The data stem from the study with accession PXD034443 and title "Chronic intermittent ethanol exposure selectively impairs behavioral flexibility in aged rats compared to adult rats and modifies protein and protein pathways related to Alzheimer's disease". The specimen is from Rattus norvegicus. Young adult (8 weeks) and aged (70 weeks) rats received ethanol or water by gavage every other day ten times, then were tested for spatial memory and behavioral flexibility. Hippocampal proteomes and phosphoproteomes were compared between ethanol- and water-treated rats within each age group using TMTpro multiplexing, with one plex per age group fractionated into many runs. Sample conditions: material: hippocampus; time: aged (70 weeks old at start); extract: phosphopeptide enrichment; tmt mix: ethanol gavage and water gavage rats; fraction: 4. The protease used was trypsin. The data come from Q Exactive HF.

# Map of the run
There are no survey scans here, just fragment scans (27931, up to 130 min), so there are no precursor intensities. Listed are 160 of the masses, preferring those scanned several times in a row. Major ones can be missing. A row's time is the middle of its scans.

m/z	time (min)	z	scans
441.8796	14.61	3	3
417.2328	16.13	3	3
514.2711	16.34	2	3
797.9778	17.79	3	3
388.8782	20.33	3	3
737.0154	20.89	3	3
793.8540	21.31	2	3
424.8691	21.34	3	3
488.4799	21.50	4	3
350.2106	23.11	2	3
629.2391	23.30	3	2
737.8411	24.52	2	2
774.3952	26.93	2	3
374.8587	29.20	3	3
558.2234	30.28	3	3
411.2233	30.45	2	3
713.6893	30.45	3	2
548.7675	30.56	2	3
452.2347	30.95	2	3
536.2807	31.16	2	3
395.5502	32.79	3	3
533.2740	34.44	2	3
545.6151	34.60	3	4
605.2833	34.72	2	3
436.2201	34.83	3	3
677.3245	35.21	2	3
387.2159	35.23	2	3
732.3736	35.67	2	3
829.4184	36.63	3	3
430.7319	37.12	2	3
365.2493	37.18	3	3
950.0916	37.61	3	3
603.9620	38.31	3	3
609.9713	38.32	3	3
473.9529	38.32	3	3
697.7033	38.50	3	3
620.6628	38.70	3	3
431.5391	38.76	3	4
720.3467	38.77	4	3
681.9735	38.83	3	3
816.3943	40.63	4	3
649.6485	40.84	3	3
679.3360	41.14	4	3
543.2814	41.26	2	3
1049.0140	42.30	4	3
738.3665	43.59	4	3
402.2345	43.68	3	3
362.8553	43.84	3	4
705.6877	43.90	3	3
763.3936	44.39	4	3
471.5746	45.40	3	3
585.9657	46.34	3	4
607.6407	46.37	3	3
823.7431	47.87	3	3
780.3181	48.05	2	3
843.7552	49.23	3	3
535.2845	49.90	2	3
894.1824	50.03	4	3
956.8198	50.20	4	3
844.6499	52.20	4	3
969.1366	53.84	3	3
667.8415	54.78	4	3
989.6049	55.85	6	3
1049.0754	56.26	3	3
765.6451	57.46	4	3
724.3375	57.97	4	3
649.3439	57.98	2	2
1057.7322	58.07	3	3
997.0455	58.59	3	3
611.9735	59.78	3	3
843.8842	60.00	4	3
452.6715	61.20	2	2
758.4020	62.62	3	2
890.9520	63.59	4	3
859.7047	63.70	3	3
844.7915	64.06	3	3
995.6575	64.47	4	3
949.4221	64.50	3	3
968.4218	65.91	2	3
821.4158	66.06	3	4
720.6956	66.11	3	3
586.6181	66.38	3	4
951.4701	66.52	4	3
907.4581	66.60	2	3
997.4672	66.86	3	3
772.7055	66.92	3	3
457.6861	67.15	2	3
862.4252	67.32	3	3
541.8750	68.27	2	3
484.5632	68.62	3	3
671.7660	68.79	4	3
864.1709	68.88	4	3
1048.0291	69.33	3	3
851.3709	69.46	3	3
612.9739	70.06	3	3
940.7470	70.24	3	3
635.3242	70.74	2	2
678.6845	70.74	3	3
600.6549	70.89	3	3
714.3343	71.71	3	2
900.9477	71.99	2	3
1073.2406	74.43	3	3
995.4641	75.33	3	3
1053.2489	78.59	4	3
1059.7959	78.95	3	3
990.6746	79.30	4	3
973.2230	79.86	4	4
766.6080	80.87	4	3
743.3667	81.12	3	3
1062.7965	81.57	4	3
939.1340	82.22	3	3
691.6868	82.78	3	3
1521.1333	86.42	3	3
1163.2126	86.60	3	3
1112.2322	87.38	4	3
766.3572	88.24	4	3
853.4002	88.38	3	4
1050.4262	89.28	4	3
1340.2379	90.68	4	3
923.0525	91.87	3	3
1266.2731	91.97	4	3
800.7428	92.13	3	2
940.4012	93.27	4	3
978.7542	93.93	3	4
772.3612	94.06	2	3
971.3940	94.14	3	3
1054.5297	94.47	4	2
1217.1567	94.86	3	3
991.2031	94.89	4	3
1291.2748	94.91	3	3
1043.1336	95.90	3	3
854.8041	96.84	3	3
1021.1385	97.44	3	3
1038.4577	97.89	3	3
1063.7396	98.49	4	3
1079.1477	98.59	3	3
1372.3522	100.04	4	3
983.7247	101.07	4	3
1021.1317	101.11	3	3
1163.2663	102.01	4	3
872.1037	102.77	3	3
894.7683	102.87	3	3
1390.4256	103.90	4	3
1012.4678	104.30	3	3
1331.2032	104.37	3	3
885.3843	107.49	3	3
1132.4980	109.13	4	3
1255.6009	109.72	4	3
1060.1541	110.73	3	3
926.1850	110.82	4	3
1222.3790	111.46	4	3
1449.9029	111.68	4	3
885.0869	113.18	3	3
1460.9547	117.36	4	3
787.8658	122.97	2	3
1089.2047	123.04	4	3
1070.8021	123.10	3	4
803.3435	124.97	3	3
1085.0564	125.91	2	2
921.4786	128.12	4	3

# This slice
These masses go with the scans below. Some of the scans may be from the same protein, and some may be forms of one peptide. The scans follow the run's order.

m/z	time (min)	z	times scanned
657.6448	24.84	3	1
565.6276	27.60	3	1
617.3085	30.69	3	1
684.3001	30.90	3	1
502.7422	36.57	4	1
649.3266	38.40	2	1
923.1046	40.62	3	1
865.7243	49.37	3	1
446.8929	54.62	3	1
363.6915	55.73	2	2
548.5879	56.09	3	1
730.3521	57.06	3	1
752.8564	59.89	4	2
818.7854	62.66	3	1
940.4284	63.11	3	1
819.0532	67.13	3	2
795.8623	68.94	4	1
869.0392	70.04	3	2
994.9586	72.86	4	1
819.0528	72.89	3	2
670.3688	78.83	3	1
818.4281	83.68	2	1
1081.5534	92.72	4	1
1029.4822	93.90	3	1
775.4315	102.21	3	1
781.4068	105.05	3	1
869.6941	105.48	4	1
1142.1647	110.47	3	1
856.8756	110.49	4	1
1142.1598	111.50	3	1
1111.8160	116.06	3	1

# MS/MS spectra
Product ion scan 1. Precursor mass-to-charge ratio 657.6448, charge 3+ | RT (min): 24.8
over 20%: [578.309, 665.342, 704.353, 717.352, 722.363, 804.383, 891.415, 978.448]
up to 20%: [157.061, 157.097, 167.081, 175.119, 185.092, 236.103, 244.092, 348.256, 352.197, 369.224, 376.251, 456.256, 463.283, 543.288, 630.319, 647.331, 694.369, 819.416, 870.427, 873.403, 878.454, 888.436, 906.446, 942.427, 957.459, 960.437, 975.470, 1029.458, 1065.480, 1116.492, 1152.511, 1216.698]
Assignments:
mz,ion
157.097,int PS-CO
167.081,int PS-H2O
175.119,y1
185.092,int PS
348.256,a1
352.197,y3-NH3
369.224,y3
376.251,b1
456.256,y4
463.283,b2
543.288,y5
578.309,b3
630.319,y6
647.331,b4-H2O
665.342,b4
694.369,a5
704.353,b5-H2O
717.352,y7
722.363,b5
804.383,y8
819.416,b6
873.403,y9-H2O
878.454,a7
888.436,b7-H2O
891.415,y9
906.446,b7
960.437,y10-H2O
975.470,b8-H2O
978.448,y10
1065.480,y11
1152.511,y12
Assignment: [TMTpro]-ASDSGPSSSSSSSSSPPR, very high

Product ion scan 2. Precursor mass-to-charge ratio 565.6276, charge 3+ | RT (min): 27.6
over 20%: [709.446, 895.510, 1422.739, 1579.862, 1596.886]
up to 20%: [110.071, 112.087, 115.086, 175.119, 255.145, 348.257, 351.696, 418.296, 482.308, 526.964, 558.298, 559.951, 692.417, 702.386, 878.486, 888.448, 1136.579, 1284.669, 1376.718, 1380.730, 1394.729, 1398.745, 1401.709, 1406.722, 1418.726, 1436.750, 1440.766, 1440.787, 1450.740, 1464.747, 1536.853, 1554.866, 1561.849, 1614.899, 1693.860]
Assignments:
mz,ion
112.087,imm R-NH3
175.119,y1
255.145,y2-NH3
351.696,b4-H3PO4^2
482.308,y4
558.298,b8-H3PO4^2
559.951,precursor-NH3^3
692.417,y6-NH3
702.386,b4-H3PO4
709.446,y6
878.486,y8-NH3
888.448,b6-H3PO4
895.510,y8
1136.579,y11-H3PO4
Assignment: [TMTpro]-RGS[Phospho]DGEARPLPR, high

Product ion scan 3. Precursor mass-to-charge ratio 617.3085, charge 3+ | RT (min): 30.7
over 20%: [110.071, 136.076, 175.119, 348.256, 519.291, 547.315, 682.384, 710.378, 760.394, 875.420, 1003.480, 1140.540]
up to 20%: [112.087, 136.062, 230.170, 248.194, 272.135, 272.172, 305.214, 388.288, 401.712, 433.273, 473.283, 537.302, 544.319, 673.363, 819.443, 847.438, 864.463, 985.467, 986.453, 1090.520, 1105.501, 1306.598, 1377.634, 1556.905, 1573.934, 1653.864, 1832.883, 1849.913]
Assignments:
mz,ion
110.071,imm H
112.087,imm R-NH3
136.076,imm Y
175.119,y1
272.135,y2-NH3
305.214,cleaved tag
433.273,b1
473.283,y4
544.319,y5
547.315,b2
673.363,y6
682.384,a3
710.378,b3
760.394,y7
819.443,a4
847.438,b4
875.420,y8
985.467,y9-H2O
986.453,y9-NH3
1003.480,y9
1090.520,b6
1140.540,y10
1306.598,b8
1377.634,b9
1849.913,precursor
Assignment: [TMTpro]-QNYHQDSEAAINR, very high

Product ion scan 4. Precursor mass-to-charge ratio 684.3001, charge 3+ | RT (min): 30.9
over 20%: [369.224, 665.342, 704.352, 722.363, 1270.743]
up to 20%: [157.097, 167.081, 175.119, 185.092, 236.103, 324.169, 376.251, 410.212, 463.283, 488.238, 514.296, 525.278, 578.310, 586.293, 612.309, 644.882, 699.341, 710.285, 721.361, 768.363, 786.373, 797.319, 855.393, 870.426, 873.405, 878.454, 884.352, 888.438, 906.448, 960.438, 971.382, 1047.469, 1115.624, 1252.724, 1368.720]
Relative to scan 1, the neutral mass is about 79.97 Da heavier. The peaks in common include that scan's b1, b2, b3, b4, b5, b7, y1 and y3. Moved by the same mass: scan 1's y6 to 710.285, y7 to 797.319, y8 to 884.352, y9 to 971.382.
Assignments:
mz,ion
157.097,int PS-CO
167.081,int PS-H2O
175.119,y1
185.092,int PS
369.224,y3
376.251,b1
463.283,b2
525.278,y5-H3PO4
578.310,b3
612.309,y6-H3PO4
665.342,b4
699.341,y7-H3PO4
704.352,b5-H2O
710.285,y6
722.363,b5
786.373,y8-H3PO4
797.319,y7
873.405,y9-H3PO4
878.454,a7
884.352,y8
888.438,b7-H2O
906.448,b7
960.438,y10-H3PO4
971.382,y9
1047.469,y11-H3PO4
Assignment: [TMTpro]-ASDSGPSSSSSSSSS[Phospho]PPR, high; else [TMTpro]-ASDSGPSSSSSSSS[Phospho]SPPR, very low

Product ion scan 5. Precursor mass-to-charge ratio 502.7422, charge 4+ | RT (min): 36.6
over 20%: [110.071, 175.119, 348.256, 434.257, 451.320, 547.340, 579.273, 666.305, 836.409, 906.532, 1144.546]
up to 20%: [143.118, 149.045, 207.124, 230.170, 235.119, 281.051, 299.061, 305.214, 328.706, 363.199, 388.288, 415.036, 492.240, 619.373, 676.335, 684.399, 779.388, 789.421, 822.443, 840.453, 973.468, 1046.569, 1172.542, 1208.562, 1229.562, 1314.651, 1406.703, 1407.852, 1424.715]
Assignments:
mz,ion
110.071,imm H
175.119,y1
207.124,int PH-CO
235.119,int PH
305.214,cleaved tag
363.199,y3
434.257,b1
492.240,y4
547.340,b2
579.273,y5
666.305,y6
684.399,b3
779.388,y7
836.409,y8
840.453,b5-H3PO4
973.468,y9
1144.546,a7
1172.542,b7
1229.562,b8
Assignment: [TMTpro]-ELHSS[Phospho]PHGLSSESTR, moderate; else [TMTpro]-ELHS[Phospho]SPHGLSSESTR, very low

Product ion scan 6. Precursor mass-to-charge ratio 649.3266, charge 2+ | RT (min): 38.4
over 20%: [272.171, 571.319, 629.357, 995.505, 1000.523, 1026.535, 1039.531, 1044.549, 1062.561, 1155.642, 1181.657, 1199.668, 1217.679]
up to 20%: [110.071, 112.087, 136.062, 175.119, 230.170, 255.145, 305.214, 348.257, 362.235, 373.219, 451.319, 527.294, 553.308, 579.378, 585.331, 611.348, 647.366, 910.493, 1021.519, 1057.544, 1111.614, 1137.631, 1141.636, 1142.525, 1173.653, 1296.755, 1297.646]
Assignments:
mz,ion
112.087,imm R-NH3
175.119,y1
255.145,y2-NH3
272.171,y2
305.214,cleaved tag
362.235,b1
373.219,y3
553.308,y5-H2O
571.319,y5
629.357,b4-H3PO4
1297.646,precursor
Assignment: [TMTpro]-GPTS[Phospho]PTTPR, high; else [TMTpro]-GPT[Phospho]SPTTPR, very low

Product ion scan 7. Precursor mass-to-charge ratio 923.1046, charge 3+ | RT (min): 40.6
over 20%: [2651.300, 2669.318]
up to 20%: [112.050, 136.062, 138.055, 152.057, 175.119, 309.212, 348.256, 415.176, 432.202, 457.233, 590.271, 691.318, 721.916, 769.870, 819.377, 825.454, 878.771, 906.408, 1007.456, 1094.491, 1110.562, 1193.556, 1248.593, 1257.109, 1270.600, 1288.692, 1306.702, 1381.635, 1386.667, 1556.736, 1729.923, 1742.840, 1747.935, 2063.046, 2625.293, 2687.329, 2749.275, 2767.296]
Assignments:
mz,ion
175.119,y1
309.212,b2^2
415.176,y3-NH3
432.202,y3
457.233,b4^2
590.271,y5
691.318,y6
819.377,y7
906.408,y8
1007.456,y9
1094.491,y10
1193.556,y11
1288.692,b9-H3PO4
1381.635,y13
1386.667,b9
1556.736,b11-H2O
1742.840,b13-H2O
2767.296,precursor
Assignment: [TMTpro]-RRS[Phospho]ELSSADSTVSTSQTASPC[Carbamidomethyl]R, moderate; else [TMTpro]-RRSELSS[Phospho]ADSTVSTSQTASPC[Carbamidomethyl]R, very low; else [TMTpro]-RRSELS[Phospho]SADSTVSTSQTASPC[Carbamidomethyl]R, very low

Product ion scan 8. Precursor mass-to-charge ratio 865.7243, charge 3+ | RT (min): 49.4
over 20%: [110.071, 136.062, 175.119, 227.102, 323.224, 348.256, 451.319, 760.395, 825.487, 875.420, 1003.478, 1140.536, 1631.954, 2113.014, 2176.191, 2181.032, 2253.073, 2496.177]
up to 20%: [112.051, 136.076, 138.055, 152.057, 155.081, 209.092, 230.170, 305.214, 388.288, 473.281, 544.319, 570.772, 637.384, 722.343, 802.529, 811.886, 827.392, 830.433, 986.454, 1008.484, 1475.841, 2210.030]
Relative to scan 3, this peptide measures about 745.25 Da heavier. Shared peaks include scan 3's y1, y4, y5, y7, y8, y9 and y10.
Assignments:
mz,ion
110.071,imm H
136.076,imm Y
175.119,y1
227.102,b2-H2O
473.281,y4
544.319,y5
570.772,y10^2
760.395,y7
811.886,b14-H3PO4^2
875.420,y8
986.454,y9-NH3
1003.478,y9
1008.484,y17^2
1140.536,y10
2113.014,y18
2253.073,y20-H3PO4
Assignment: [Acetyl]-TTAS[Phospho]PSQVRQNYHQDSEAAINR, moderate; else [Acetyl]-TT[Phospho]ASPSQVRQNYHQDSEAAINR, very low

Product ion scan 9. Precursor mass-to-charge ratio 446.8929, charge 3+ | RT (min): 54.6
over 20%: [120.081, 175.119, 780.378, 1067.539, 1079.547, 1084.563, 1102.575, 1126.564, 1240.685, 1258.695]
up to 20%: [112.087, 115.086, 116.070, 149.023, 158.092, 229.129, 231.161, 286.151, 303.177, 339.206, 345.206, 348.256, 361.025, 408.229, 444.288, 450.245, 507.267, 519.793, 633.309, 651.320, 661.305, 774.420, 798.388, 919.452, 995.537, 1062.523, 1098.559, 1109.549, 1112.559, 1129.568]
Assignments:
mz,ion
112.087,imm R-NH3
120.081,imm F
158.092,y1-NH3
175.119,y1
229.129,y2-NH3
231.161,b1^2
286.151,y3-NH3
303.177,y3
339.206,b3-H3PO4^2
450.245,y4
507.267,y5
633.309,y7-H3PO4
780.378,y8-H3PO4
995.537,b7-H3PO4
Assignment: [TMTpro]-RFS[Phospho]GGFGAR, very high

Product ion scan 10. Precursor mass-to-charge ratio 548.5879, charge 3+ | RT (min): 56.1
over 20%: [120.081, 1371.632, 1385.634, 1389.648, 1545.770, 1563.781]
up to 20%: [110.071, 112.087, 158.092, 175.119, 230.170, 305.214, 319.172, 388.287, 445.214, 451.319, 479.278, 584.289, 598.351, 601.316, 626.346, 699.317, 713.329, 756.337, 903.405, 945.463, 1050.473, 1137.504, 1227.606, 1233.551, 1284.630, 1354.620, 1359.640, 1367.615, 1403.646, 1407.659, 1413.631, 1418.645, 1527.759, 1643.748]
Assignments:
mz,ion
112.087,imm R-NH3
120.081,imm F
158.092,y1-NH3
175.119,y1
305.214,cleaved tag
319.172,y3
445.214,y5-H3PO4
479.278,b2
598.351,a3
601.316,y6-H3PO4
626.346,b3
945.463,b6
1227.606,b9-H3PO4
1284.630,b10-H3PO4
1643.748,precursor
Assignment: [TMTpro]-SSFFGDRGS[Phospho]GSR, very high

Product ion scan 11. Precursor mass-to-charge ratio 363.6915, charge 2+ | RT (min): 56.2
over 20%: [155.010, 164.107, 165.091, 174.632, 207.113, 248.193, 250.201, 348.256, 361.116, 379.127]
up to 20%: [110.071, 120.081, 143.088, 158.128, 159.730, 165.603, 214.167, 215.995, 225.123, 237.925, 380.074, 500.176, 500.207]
Assignments: no assignments
Assignment: no peptide assigned

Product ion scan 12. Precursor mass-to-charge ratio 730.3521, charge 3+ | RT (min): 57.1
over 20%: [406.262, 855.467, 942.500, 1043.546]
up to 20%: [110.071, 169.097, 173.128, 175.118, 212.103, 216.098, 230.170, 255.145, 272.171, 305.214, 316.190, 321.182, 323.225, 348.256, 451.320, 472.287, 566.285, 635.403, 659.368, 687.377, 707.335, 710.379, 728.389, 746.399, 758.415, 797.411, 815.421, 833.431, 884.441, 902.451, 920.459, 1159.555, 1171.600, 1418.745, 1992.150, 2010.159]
Assignments:
mz,ion
169.097,int PA
175.118,y1
216.098,int SQ
255.145,y2-NH3
272.171,y2
305.214,cleaved tag
406.262,b1
472.287,y4
659.368,b4-H3PO4
687.377,y6
746.399,b5-H3PO4
758.415,y7
833.431,b6-H3PO4
855.467,y8
920.459,b7-H3PO4
942.500,y9
1043.546,y10
1171.600,y11
Assignment: [TMTpro]-TPSS[Phospho]SSSQTSPASQSLPR, very low; else [TMTpro]-TPS[Phospho]SSSSQTSPASQSLPR, very low; else [TMTpro]-TPSSS[Phospho]SSQTSPASQSLPR, very low; else [TMTpro]-TPSSSS[Phospho]SQTSPASQSLPR, very low

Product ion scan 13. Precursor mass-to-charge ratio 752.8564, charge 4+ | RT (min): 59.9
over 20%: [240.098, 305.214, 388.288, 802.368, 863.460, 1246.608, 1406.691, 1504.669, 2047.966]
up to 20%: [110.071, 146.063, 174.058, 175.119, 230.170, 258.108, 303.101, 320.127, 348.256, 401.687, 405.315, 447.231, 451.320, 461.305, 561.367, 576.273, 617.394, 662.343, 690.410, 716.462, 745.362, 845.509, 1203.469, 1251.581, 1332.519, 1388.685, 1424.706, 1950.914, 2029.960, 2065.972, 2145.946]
Assignments:
mz,ion
146.063,a1
174.058,b1
175.119,y1
303.101,b2
305.214,cleaved tag
401.687,y7^2
447.231,y4
576.273,y5
617.394,int K[TMTpro]PS
690.410,int EQK[TMTpro]
716.462,int PSK[TMTpro]V
802.368,y7
845.509,int PSK[TMTpro]VE
863.460,b4
1203.469,y11-H3PO4
1332.519,y12-H3PO4
1950.914,y15-H3PO4
2047.966,y16-H3PO4
2145.946,y16
Assignment: [Acetyl]-MEQK[TMTpro]PSK[TMTpro]VEC[Carbamidomethyl]GS[Phospho]DPEENSAR, moderate; else [Acetyl]-MEQK[TMTpro]PS[Phospho]K[TMTpro]VEC[Carbamidomethyl]GSDPEENSAR, very low

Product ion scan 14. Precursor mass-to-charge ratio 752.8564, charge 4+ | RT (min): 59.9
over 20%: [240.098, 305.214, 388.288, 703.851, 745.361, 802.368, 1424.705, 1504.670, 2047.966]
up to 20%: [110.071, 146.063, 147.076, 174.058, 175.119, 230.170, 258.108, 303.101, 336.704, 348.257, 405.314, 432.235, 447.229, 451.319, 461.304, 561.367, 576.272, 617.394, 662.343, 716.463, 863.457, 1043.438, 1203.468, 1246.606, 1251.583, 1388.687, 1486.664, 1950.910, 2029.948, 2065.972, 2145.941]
Assignments:
mz,ion
146.063,a1
174.058,b1
175.119,y1
303.101,b2
305.214,cleaved tag
432.235,b4^2
447.229,y4
576.272,y5
617.394,int K[TMTpro]PS
716.463,int PSK[TMTpro]V
802.368,y7
863.457,b4
1043.438,y10-H3PO4
1203.468,y11-H3PO4
1950.910,y15-H3PO4
2047.966,y16-H3PO4
2145.941,y16
Assignment: [Acetyl]-MEQK[TMTpro]PSK[TMTpro]VEC[Carbamidomethyl]GS[Phospho]DPEENSAR, high; else [Acetyl]-MEQK[TMTpro]PS[Phospho]K[TMTpro]VEC[Carbamidomethyl]GSDPEENSAR, very low

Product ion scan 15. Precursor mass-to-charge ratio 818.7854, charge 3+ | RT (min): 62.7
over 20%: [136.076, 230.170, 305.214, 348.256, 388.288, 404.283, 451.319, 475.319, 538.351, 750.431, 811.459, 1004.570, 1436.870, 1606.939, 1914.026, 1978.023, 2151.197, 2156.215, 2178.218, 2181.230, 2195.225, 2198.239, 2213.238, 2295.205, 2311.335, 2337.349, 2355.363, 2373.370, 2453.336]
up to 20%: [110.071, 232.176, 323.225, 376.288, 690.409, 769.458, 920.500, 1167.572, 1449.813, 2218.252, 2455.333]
Assignments:
mz,ion
305.214,cleaved tag
376.288,a1
404.283,b1
451.319,y1
475.319,b2
538.351,y2
690.409,b4
750.431,y4
769.458,b10^2
920.500,y6-H3PO4
1004.570,b8
1436.870,b9
1606.939,b11-H3PO4
Assignment: [TMTpro]-VASQGSGLK[TMTpro]TS[Phospho]PDSK[TMTpro], very high

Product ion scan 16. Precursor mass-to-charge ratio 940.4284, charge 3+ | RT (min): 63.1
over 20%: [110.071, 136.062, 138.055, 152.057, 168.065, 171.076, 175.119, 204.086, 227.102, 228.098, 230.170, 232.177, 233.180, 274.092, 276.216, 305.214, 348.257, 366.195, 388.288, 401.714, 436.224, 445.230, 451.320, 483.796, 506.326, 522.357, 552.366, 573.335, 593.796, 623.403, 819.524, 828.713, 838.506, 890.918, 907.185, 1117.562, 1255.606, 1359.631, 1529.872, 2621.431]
Assignments:
mz,ion
110.071,imm H
175.119,y1
305.214,cleaved tag
366.195,b4^2
401.714,b5^2
436.224,b6-H2O^2
445.230,b6^2
573.335,y5
593.796,b9-H2O^2
1117.562,b8
1359.631,y13-H3PO4
Assignment: [TMTpro]-HTGMASIDSSAPETTSDSS[Phospho]PTLSR, very low; else [TMTpro]-HTGMASIDS[Phospho]SAPETTSDSSPTLSR, very low; else [TMTpro]-HTGMASIDSSAPETTSDS[Phospho]SPTLSR, very low; else [TMTpro]-HTGMASIDSSAPETTS[Phospho]DSSPTLSR, very low

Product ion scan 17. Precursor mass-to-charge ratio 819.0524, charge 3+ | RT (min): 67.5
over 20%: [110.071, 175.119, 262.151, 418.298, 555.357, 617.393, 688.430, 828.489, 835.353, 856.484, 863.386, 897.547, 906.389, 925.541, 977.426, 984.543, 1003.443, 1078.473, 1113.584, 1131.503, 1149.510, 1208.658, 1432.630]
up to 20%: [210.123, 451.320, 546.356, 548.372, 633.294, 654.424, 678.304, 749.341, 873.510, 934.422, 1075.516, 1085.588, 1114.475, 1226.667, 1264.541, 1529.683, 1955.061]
Assignments:
mz,ion
110.071,imm H
175.119,y1
262.151,y2
418.298,b1
555.357,b2
654.424,b3
678.304,y6
749.341,y7
828.489,a5
856.484,b5
863.386,y8
934.422,y9
984.543,b6
1003.443,y10-H3PO4
1085.588,a7
1113.584,b7
1131.503,y11-H3PO4
1208.658,b8-H2O
1226.667,b8
Assignment: [TMTpro]-IHVSDQELQS[Phospho]ANASVDDSR, very high

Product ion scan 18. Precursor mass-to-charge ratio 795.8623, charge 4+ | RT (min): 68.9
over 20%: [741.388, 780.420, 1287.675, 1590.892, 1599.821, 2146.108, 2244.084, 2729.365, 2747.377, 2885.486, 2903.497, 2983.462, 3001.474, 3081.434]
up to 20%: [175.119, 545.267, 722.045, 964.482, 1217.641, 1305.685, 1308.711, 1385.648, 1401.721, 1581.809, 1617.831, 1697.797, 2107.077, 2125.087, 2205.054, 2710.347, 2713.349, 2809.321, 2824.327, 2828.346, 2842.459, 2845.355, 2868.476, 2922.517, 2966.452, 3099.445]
Assignments:
mz,ion
175.119,y1
545.267,y5
741.388,y7
780.420,b5-H3PO4
964.482,y10-H3PO4
1217.641,y12-H3PO4
1385.648,b10-H3PO4
1401.721,y14-H3PO4
1599.821,y16-H3PO4
1697.797,y16
2205.054,y21-H3PO4
Assignment: [TMTpro]-TGTFS[Phospho]PQRGS[Phospho]PTPSPRPGS[Phospho]PVPGSER, low; else [TMTpro]-T[Phospho]GTFSPQRGS[Phospho]PTPSPRPGS[Phospho]PVPGSER, very low; else [TMTpro]-TGT[Phospho]FSPQRGS[Phospho]PTPSPRPGS[Phospho]PVPGSER, very low

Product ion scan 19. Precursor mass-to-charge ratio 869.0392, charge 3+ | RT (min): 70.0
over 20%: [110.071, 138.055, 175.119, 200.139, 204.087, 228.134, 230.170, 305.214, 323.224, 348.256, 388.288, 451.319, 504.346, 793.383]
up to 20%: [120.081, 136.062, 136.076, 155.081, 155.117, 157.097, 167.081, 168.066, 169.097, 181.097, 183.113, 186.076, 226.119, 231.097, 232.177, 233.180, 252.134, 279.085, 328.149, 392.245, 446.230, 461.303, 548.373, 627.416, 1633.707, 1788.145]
Assignments: no assignments
Assignment: none found

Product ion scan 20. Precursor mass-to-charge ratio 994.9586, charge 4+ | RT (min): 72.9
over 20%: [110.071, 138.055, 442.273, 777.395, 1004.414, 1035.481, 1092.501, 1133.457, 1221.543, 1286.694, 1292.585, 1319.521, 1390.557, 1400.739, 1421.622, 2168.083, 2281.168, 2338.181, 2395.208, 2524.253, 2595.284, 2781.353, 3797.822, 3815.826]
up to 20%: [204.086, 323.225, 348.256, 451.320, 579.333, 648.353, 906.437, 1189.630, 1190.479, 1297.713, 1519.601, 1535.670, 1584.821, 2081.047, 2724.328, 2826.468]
Assignments: no assignments
Assignment: none found

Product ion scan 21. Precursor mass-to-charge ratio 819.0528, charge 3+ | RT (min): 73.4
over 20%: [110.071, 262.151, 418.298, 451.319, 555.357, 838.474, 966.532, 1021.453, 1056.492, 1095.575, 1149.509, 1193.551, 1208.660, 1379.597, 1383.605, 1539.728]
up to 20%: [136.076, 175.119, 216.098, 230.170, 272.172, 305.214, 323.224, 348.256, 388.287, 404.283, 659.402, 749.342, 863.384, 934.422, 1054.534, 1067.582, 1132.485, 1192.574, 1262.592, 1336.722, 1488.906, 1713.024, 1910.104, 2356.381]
The same precursor as scan 17, but 6 min later. A modification may sit on another residue here, which would move the fragments between the two sites. Recurring here: scan 17's b1, b2, y1, y2, y7, y8 and y9.
Assignments:
mz,ion
110.071,imm H
175.119,y1
216.098,int QS
262.151,y2
305.214,cleaved tag
418.298,b1
555.357,b2
749.342,y7
838.474,b5-H3PO4
863.384,y8
934.422,y9
966.532,b6-H3PO4
1021.453,y10
1095.575,b7-H3PO4
1132.485,y11-NH3
1149.509,y11
1193.551,b7
1208.660,b8-H3PO4
1262.592,y12
1336.722,b9-H3PO4
Assignment: [TMTpro]-IHVS[Phospho]DQELQSANASVDDSR, very high

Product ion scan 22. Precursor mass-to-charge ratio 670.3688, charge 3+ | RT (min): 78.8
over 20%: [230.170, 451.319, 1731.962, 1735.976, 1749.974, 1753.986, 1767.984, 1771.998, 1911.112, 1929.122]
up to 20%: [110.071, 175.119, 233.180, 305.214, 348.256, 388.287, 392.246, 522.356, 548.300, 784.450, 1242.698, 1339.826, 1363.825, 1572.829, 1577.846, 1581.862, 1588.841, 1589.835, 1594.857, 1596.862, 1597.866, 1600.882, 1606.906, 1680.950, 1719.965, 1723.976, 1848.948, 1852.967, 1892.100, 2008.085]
Assignments:
mz,ion
305.214,cleaved tag
392.246,b1
451.319,y1
522.356,y2
548.300,b3-H3PO4
784.450,y4
1242.698,b6-H3PO4
1363.825,y6
Assignment: [TMTpro]-SS[Phospho]SFK[TMTpro]DFAK[TMTpro], low; else [TMTpro]-SSS[Phospho]FK[TMTpro]DFAK[TMTpro], low

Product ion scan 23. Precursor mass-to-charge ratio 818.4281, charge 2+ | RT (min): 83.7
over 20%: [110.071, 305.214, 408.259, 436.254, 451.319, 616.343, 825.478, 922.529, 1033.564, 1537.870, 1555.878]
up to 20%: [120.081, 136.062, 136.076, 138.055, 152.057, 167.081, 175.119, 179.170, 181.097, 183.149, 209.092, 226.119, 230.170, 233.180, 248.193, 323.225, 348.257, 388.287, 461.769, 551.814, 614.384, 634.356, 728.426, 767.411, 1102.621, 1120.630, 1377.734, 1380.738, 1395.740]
Assignments:
mz,ion
136.076,imm Y
305.214,cleaved tag
408.259,a1
436.254,b1
451.319,y1
461.769,y5^2
551.814,y7-H3PO4^2
614.384,y2
616.343,b3-H3PO4
728.426,y3
825.478,y4
922.529,y5
1102.621,y7-H3PO4
Assignment: [TMTpro]-MPT[Phospho]PPNYK[TMTpro], high

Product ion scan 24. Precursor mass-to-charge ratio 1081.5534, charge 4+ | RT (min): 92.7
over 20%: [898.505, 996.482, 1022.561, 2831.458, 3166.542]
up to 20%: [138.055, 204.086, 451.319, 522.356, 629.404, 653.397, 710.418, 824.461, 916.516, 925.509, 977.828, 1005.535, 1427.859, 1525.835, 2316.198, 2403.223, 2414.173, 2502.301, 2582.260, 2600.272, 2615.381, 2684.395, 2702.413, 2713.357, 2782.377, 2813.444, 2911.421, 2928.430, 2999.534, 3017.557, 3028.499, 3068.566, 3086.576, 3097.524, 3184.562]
Assignments:
mz,ion
451.319,y1
522.356,y2
629.404,b3-H3PO4
653.397,y3
710.418,y4
824.461,y5
898.505,b6-H3PO4
925.509,y6
996.482,b6
1005.535,y7-NH3
1022.561,y7
1427.859,b8-H3PO4
1525.835,b8
2316.198,b17-H3PO4
2403.223,b18-H3PO4
2414.173,b17
2502.301,b19-H3PO4
2582.260,b19-H2O
2600.272,b19
2615.381,b20-H3PO4
2702.413,b21-H3PO4
2713.357,b20
2782.377,b21-H2O
2831.458,b22-H3PO4
2911.421,b22-H2O
3017.557,b24-H3PO4
3028.499,b23
3097.524,b24-H2O
3184.562,b25-H2O
Assignment: [TMTpro]-RVS[Phospho]GPDPK[TMTpro]PGSNC[Carbamidomethyl]SSAQSVLSEVSSVPTNGMAK[TMTpro], high

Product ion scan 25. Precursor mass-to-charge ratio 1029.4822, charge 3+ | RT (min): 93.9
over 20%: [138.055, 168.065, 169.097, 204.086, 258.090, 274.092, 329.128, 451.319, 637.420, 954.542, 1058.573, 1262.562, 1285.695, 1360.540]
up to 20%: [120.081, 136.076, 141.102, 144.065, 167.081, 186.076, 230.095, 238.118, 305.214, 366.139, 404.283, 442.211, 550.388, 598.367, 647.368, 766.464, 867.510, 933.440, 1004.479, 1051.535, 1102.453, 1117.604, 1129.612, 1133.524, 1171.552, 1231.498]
Assignments:
mz,ion
136.076,imm Y
141.102,int PA-CO
169.097,int PA
230.095,int PC[Carbamidomethyl]-CO
258.090,int PC[Carbamidomethyl]
305.214,cleaved tag
329.128,int PC[Carbamidomethyl]A
404.283,b1
442.211,int PC[Carbamidomethyl]AL
451.319,y1
550.388,y2
637.420,y3
647.368,b3
766.464,y4
867.510,y5
933.440,b6-H3PO4
954.542,y6
1004.479,b7-H3PO4
1102.453,b7
1117.604,y7
1133.524,b8-H3PO4
1171.552,y19-H3PO4^2
1231.498,b8
1262.562,b9-H3PO4
1285.695,y9
1360.540,b9
Assignment: [TMTpro]-VENC[Carbamidomethyl]S[Phospho]GAEEPC[Carbamidomethyl]ALPAYSTESVK[TMTpro], very high

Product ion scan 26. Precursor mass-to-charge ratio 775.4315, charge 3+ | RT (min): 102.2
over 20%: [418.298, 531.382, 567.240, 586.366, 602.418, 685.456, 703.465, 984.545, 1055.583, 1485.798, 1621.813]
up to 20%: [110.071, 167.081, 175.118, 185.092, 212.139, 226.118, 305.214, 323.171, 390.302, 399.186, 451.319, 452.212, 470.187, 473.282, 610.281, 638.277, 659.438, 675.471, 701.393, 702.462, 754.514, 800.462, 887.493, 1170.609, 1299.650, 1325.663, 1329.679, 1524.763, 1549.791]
Assignments:
mz,ion
167.081,int PS-H2O
175.118,y1
185.092,int PS
226.118,int PQ
305.214,cleaved tag
323.171,int PPQ
390.302,a1
399.186,int PSVD
418.298,b1
452.212,int PPQE
470.187,int PQED
473.282,y4
531.382,b2
567.240,int PPQED
586.366,y5
602.418,b3
638.277,int PPQEDA
675.471,a4
685.456,b4-H2O
701.393,y6
703.465,b4
800.462,y7
887.493,y8
984.545,y9
1055.583,y10
1170.609,y11
1299.650,y12
1524.763,y14
1621.813,y15
Assignment: [TMTpro]-ILATPPQEDAPSVDIANIR, very high

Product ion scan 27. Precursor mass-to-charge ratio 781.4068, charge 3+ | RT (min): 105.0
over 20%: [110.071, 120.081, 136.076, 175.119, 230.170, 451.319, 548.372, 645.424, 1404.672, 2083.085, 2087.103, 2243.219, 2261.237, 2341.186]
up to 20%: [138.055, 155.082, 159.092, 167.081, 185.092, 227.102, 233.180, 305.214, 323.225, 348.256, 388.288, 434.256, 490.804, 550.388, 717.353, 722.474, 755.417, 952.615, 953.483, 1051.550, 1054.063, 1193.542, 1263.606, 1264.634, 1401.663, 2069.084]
Assignments:
mz,ion
120.081,imm F
175.119,y1
305.214,cleaved tag
490.804,b4^2
953.483,y7
1264.634,y10-H3PO4
Assignment: [TMTpro]-K[TMTpro]GADS[Phospho]LENFLFQER, low

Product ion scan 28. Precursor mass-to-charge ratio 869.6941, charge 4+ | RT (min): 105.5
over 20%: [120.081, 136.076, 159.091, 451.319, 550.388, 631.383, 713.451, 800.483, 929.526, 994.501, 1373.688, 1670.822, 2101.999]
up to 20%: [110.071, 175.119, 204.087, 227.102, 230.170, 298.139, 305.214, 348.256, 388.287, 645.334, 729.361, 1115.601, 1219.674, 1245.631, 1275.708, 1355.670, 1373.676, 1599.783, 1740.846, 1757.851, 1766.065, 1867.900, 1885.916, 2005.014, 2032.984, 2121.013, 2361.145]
Assignments:
mz,ion
120.081,imm F
136.076,imm Y
159.091,imm W
227.102,int PE
298.139,int PEA
305.214,cleaved tag
451.319,y1
550.388,y2
631.383,b3-H3PO4
713.451,y3
729.361,b3
800.483,y4
929.526,y5
994.501,b6
1115.601,y6
1245.631,b9
1275.708,b10-H3PO4
1355.670,b10-H2O
1373.688,b10
1599.783,b12
1670.822,b13
1757.851,b14
1867.900,b15-H2O
1885.916,b15
2032.984,b16
2101.999,b17-H2O
2361.145,b19
Assignment: [TMTpro]-SRT[Phospho]PPAPPGQPEASQFSLQWESYVK[TMTpro], high; else [TMTpro]-S[Phospho]RTPPAPPGQPEASQFSLQWESYVK[TMTpro], very low

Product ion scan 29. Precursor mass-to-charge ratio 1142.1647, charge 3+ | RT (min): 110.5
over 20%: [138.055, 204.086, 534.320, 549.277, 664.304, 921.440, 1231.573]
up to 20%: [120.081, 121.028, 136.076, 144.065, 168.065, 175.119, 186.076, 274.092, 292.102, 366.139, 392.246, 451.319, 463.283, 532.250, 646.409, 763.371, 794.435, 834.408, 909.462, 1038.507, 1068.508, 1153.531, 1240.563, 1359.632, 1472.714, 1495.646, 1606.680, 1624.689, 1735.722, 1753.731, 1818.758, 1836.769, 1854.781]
Assignments:
mz,ion
120.081,imm F
136.076,imm Y
175.119,y1
392.246,b1
463.283,b2
532.250,y4-NH3
534.320,b3
549.277,y4
664.304,y5
763.371,y6
794.435,b5
834.408,y7
909.462,b6
921.440,y8
1038.507,b7
1068.508,y9
1153.531,b8
1231.573,y10
1240.563,b9
1359.632,y11
1472.714,y12
1495.646,b12-H3PO4
1624.689,b13-H3PO4
1753.731,b14-H3PO4
1854.781,b15-H3PO4
Assignment: [TMTpro]-SAAPYDEDSGS[Phospho]EEETLQYFSAVDPNYR, high

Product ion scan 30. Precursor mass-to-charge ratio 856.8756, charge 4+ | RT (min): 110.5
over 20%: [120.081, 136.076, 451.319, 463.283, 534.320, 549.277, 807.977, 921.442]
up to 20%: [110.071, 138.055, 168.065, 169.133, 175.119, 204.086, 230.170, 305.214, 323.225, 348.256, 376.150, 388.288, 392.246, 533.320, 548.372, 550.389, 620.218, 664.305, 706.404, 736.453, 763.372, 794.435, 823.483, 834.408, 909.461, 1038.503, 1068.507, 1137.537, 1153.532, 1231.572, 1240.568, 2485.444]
The same neutral mass as scan 29, in a different charge state and at about the same time. Shared peaks include scan 29's y1, y4, y5, y6, y7, y8, y9 and y10.
Assignments:
mz,ion
120.081,imm F
136.076,imm Y
175.119,y1
305.214,cleaved tag
376.150,int PYD
392.246,b1
463.283,b2
534.320,b3
549.277,y4
620.218,int PYDED
664.305,y5
763.372,y6
794.435,b5
834.408,y7
909.461,b6
921.442,y8
1038.503,b7
1068.507,y9
1153.532,b8
1231.572,y10
1240.568,b9
Assignment: [TMTpro]-SAAPYDEDSGS[Phospho]EEETLQYFSAVDPNYR, low; else [TMTpro]-SAAPYDEDSGSEEET[Phospho]LQYFSAVDPNYR, very low; else [TMTpro]-SAAPYDEDS[Phospho]GSEEETLQYFSAVDPNYR, very low

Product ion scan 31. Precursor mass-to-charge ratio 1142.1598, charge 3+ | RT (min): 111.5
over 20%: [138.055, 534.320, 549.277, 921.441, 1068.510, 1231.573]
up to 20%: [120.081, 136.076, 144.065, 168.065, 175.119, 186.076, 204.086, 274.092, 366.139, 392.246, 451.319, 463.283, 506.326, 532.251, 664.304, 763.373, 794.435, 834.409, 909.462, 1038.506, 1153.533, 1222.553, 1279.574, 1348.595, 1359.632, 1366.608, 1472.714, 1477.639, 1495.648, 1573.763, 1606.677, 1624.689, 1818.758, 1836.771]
Same precursor as scan 29. A modification may sit on another residue here, which would move the fragments between the two sites. The peaks in common include scan 29's y5, y6, y7, y8, y9, y10, y11 and y12.
Assignments:
mz,ion
120.081,imm F
136.076,imm Y
175.119,y1
392.246,b1
463.283,b2
506.326,a3
532.251,y4-NH3
534.320,b3
549.277,y4
664.304,y5
763.373,y6
794.435,b5
834.409,y7
909.462,b6
921.441,y8
1038.506,b7
1068.510,y9
1153.533,b8
1222.553,b9-H3PO4
1231.573,y10
1279.574,b10-H3PO4
1359.632,y11
1366.608,b11-H3PO4
1472.714,y12
1495.648,b12-H3PO4
1573.763,y13
1624.689,b13-H3PO4
Assignment: [TMTpro]-SAAPYDEDS[Phospho]GSEEETLQYFSAVDPNYR, moderate; else [TMTpro]-SAAPYDEDSGS[Phospho]EEETLQYFSAVDPNYR, very low

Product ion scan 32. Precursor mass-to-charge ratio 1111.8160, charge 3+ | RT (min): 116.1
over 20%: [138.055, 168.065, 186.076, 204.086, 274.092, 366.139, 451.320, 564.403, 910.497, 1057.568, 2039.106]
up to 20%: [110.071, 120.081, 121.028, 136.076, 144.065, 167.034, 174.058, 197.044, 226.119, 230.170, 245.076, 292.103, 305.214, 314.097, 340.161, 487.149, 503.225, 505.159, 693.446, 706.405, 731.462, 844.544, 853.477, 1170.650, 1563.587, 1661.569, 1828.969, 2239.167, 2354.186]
Assignments:
mz,ion
120.081,imm F
136.076,imm Y
174.058,b1
305.214,cleaved tag
340.161,int PQN
451.320,y1
487.149,b4-H2O
503.225,int PQNY
505.159,b4
564.403,y2
693.446,y3
853.477,y4
910.497,y5
1057.568,y6
1170.650,y7
1563.587,b13-H3PO4
1661.569,b13
1828.969,y12
2039.106,y14
2239.167,y16-H3PO4
2354.186,y17-H3PO4
Assignment: [Acetyl]-MEDSMDMDMS[Phospho]PLRPQNYLFGC[Carbamidomethyl]ELK[TMTpro], very high

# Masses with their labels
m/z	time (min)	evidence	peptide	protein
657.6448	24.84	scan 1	[TMTpro]-ASDSGPSSSSSSSSSPPR	Dbn1
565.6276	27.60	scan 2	[TMTpro]-RGS[Phospho]DGEARPLPR	Apc2
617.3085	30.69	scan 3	[TMTpro]-QNYHQDSEAAINR	Fth1
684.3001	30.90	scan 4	[TMTpro]-ASDSGPSSSSSSSSS[Phospho]PPR (site uncertain)	Dbn1
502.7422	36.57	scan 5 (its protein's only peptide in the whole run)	[TMTpro]-ELHSS[Phospho]PHGLSSESTR (site uncertain)	Kctd17 (rests on one peptide)
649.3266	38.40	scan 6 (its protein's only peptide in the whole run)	[TMTpro]-GPTS[Phospho]PTTPR (site uncertain)	Npdc1 (rests on one peptide)
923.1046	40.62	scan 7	[TMTpro]-RRS[Phospho]ELSSADSTVSTSQTASPC[Carbamidomethyl]R (site uncertain)	Apc2
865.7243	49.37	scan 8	[Acetyl]-TTAS[Phospho]PSQVRQNYHQDSEAAINR (site uncertain)	Fth1
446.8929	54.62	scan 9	[TMTpro]-RFS[Phospho]GGFGAR	Ddx3x
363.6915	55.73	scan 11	unknown	-
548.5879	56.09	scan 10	[TMTpro]-SSFFGDRGS[Phospho]GSR	Ddx3x
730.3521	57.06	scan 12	[TMTpro]-TPSS[Phospho]SSSQTSPASQSLPR (site uncertain)	Apc2
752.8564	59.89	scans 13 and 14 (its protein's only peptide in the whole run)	[Acetyl]-MEQK[TMTpro]PSK[TMTpro]VEC[Carbamidomethyl]GS[Phospho]DPEENSAR (site uncertain)	Thra (rests on one peptide)
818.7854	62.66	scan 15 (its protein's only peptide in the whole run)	[TMTpro]-VASQGSGLK[TMTpro]TS[Phospho]PDSK[TMTpro]	Knop1 (rests on one peptide)
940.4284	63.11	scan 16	[TMTpro]-HTGMASIDSSAPETTSDSS[Phospho]PTLSR (only a guess)	Zswim8, if the peptide is right
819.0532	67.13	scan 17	[TMTpro]-IHVSDQELQS[Phospho]ANASVDDSR	Uba1
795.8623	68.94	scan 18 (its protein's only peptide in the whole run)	[TMTpro]-TGTFS[Phospho]PQRGS[Phospho]PTPSPRPGS[Phospho]PVPGSER (only a guess)	Gas2l1, if the peptide is right (rests on one peptide)
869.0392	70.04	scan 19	unknown	-
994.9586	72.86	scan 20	unknown	-
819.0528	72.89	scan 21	[TMTpro]-IHVS[Phospho]DQELQSANASVDDSR	Uba1
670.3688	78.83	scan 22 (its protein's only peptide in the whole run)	[TMTpro]-SS[Phospho]SFK[TMTpro]DFAK[TMTpro] (site uncertain)	Sash3 (rests on one peptide)
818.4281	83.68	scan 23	[TMTpro]-MPT[Phospho]PPNYK[TMTpro]	Tkt
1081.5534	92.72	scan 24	[TMTpro]-RVS[Phospho]GPDPK[TMTpro]PGSNC[Carbamidomethyl]SSAQSVLSEVSSVPTNGMAK[TMTpro]	Uba1
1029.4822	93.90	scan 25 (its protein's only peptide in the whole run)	[TMTpro]-VENC[Carbamidomethyl]S[Phospho]GAEEPC[Carbamidomethyl]ALPAYSTESVK[TMTpro]	Slc16a14 (rests on one peptide)
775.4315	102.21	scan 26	[TMTpro]-ILATPPQEDAPSVDIANIR	Tkt
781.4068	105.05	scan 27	[TMTpro]-K[TMTpro]GADS[Phospho]LENFLFQER (uncertain)	a variant or close relative of Ddx3x, if the peptide is right
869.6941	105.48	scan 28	[TMTpro]-SRT[Phospho]PPAPPGQPEASQFSLQWESYVK[TMTpro] (site uncertain)	Apc2
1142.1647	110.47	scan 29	[TMTpro]-SAAPYDEDSGS[Phospho]EEETLQYFSAVDPNYR	Atg2b
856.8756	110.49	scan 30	[TMTpro]-SAAPYDEDSGS[Phospho]EEETLQYFSAVDPNYR (site uncertain)	Atg2b
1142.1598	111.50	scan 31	[TMTpro]-SAAPYDEDS[Phospho]GSEEETLQYFSAVDPNYR (site uncertain)	Atg2b
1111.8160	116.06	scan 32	[Acetyl]-MEDSMDMDMS[Phospho]PLRPQNYLFGC[Carbamidomethyl]ELK[TMTpro]	Npm1

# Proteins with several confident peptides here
- Scans 2, 7, 12 and 28: 4 peptides of APC regulator of WNT signaling pathway 2 (Apc2, A0ABK0LAD0). These scans cover residues 1314-1338, 1956-1973, 2093-2114 and 2211-2222 of its 2388 residues.
- Scans 3 and 8: 2 peptides of Ferritin heavy chain (Fth1, P19132). These scans cover residues 2-23 of its 182 residues.
- Scans 9 and 10: 2 peptides of RNA helicase (Ddx3x, D4ADE8). These scans cover residues 82-93 and 592-600 of its 662 residues. Scan 27 may belong here too.
- Scans 17, 21 and 24: 2 peptides of Ubiquitin-like modifier-activating enzyme 1 (Uba1, Q5U300). These scans cover residues 11-43 and 807-825 of its 1058 residues.
- Scans 23 and 26: 2 peptides of Transketolase (Tkt, P50137). These scans cover residues 284-310 of its 623 residues.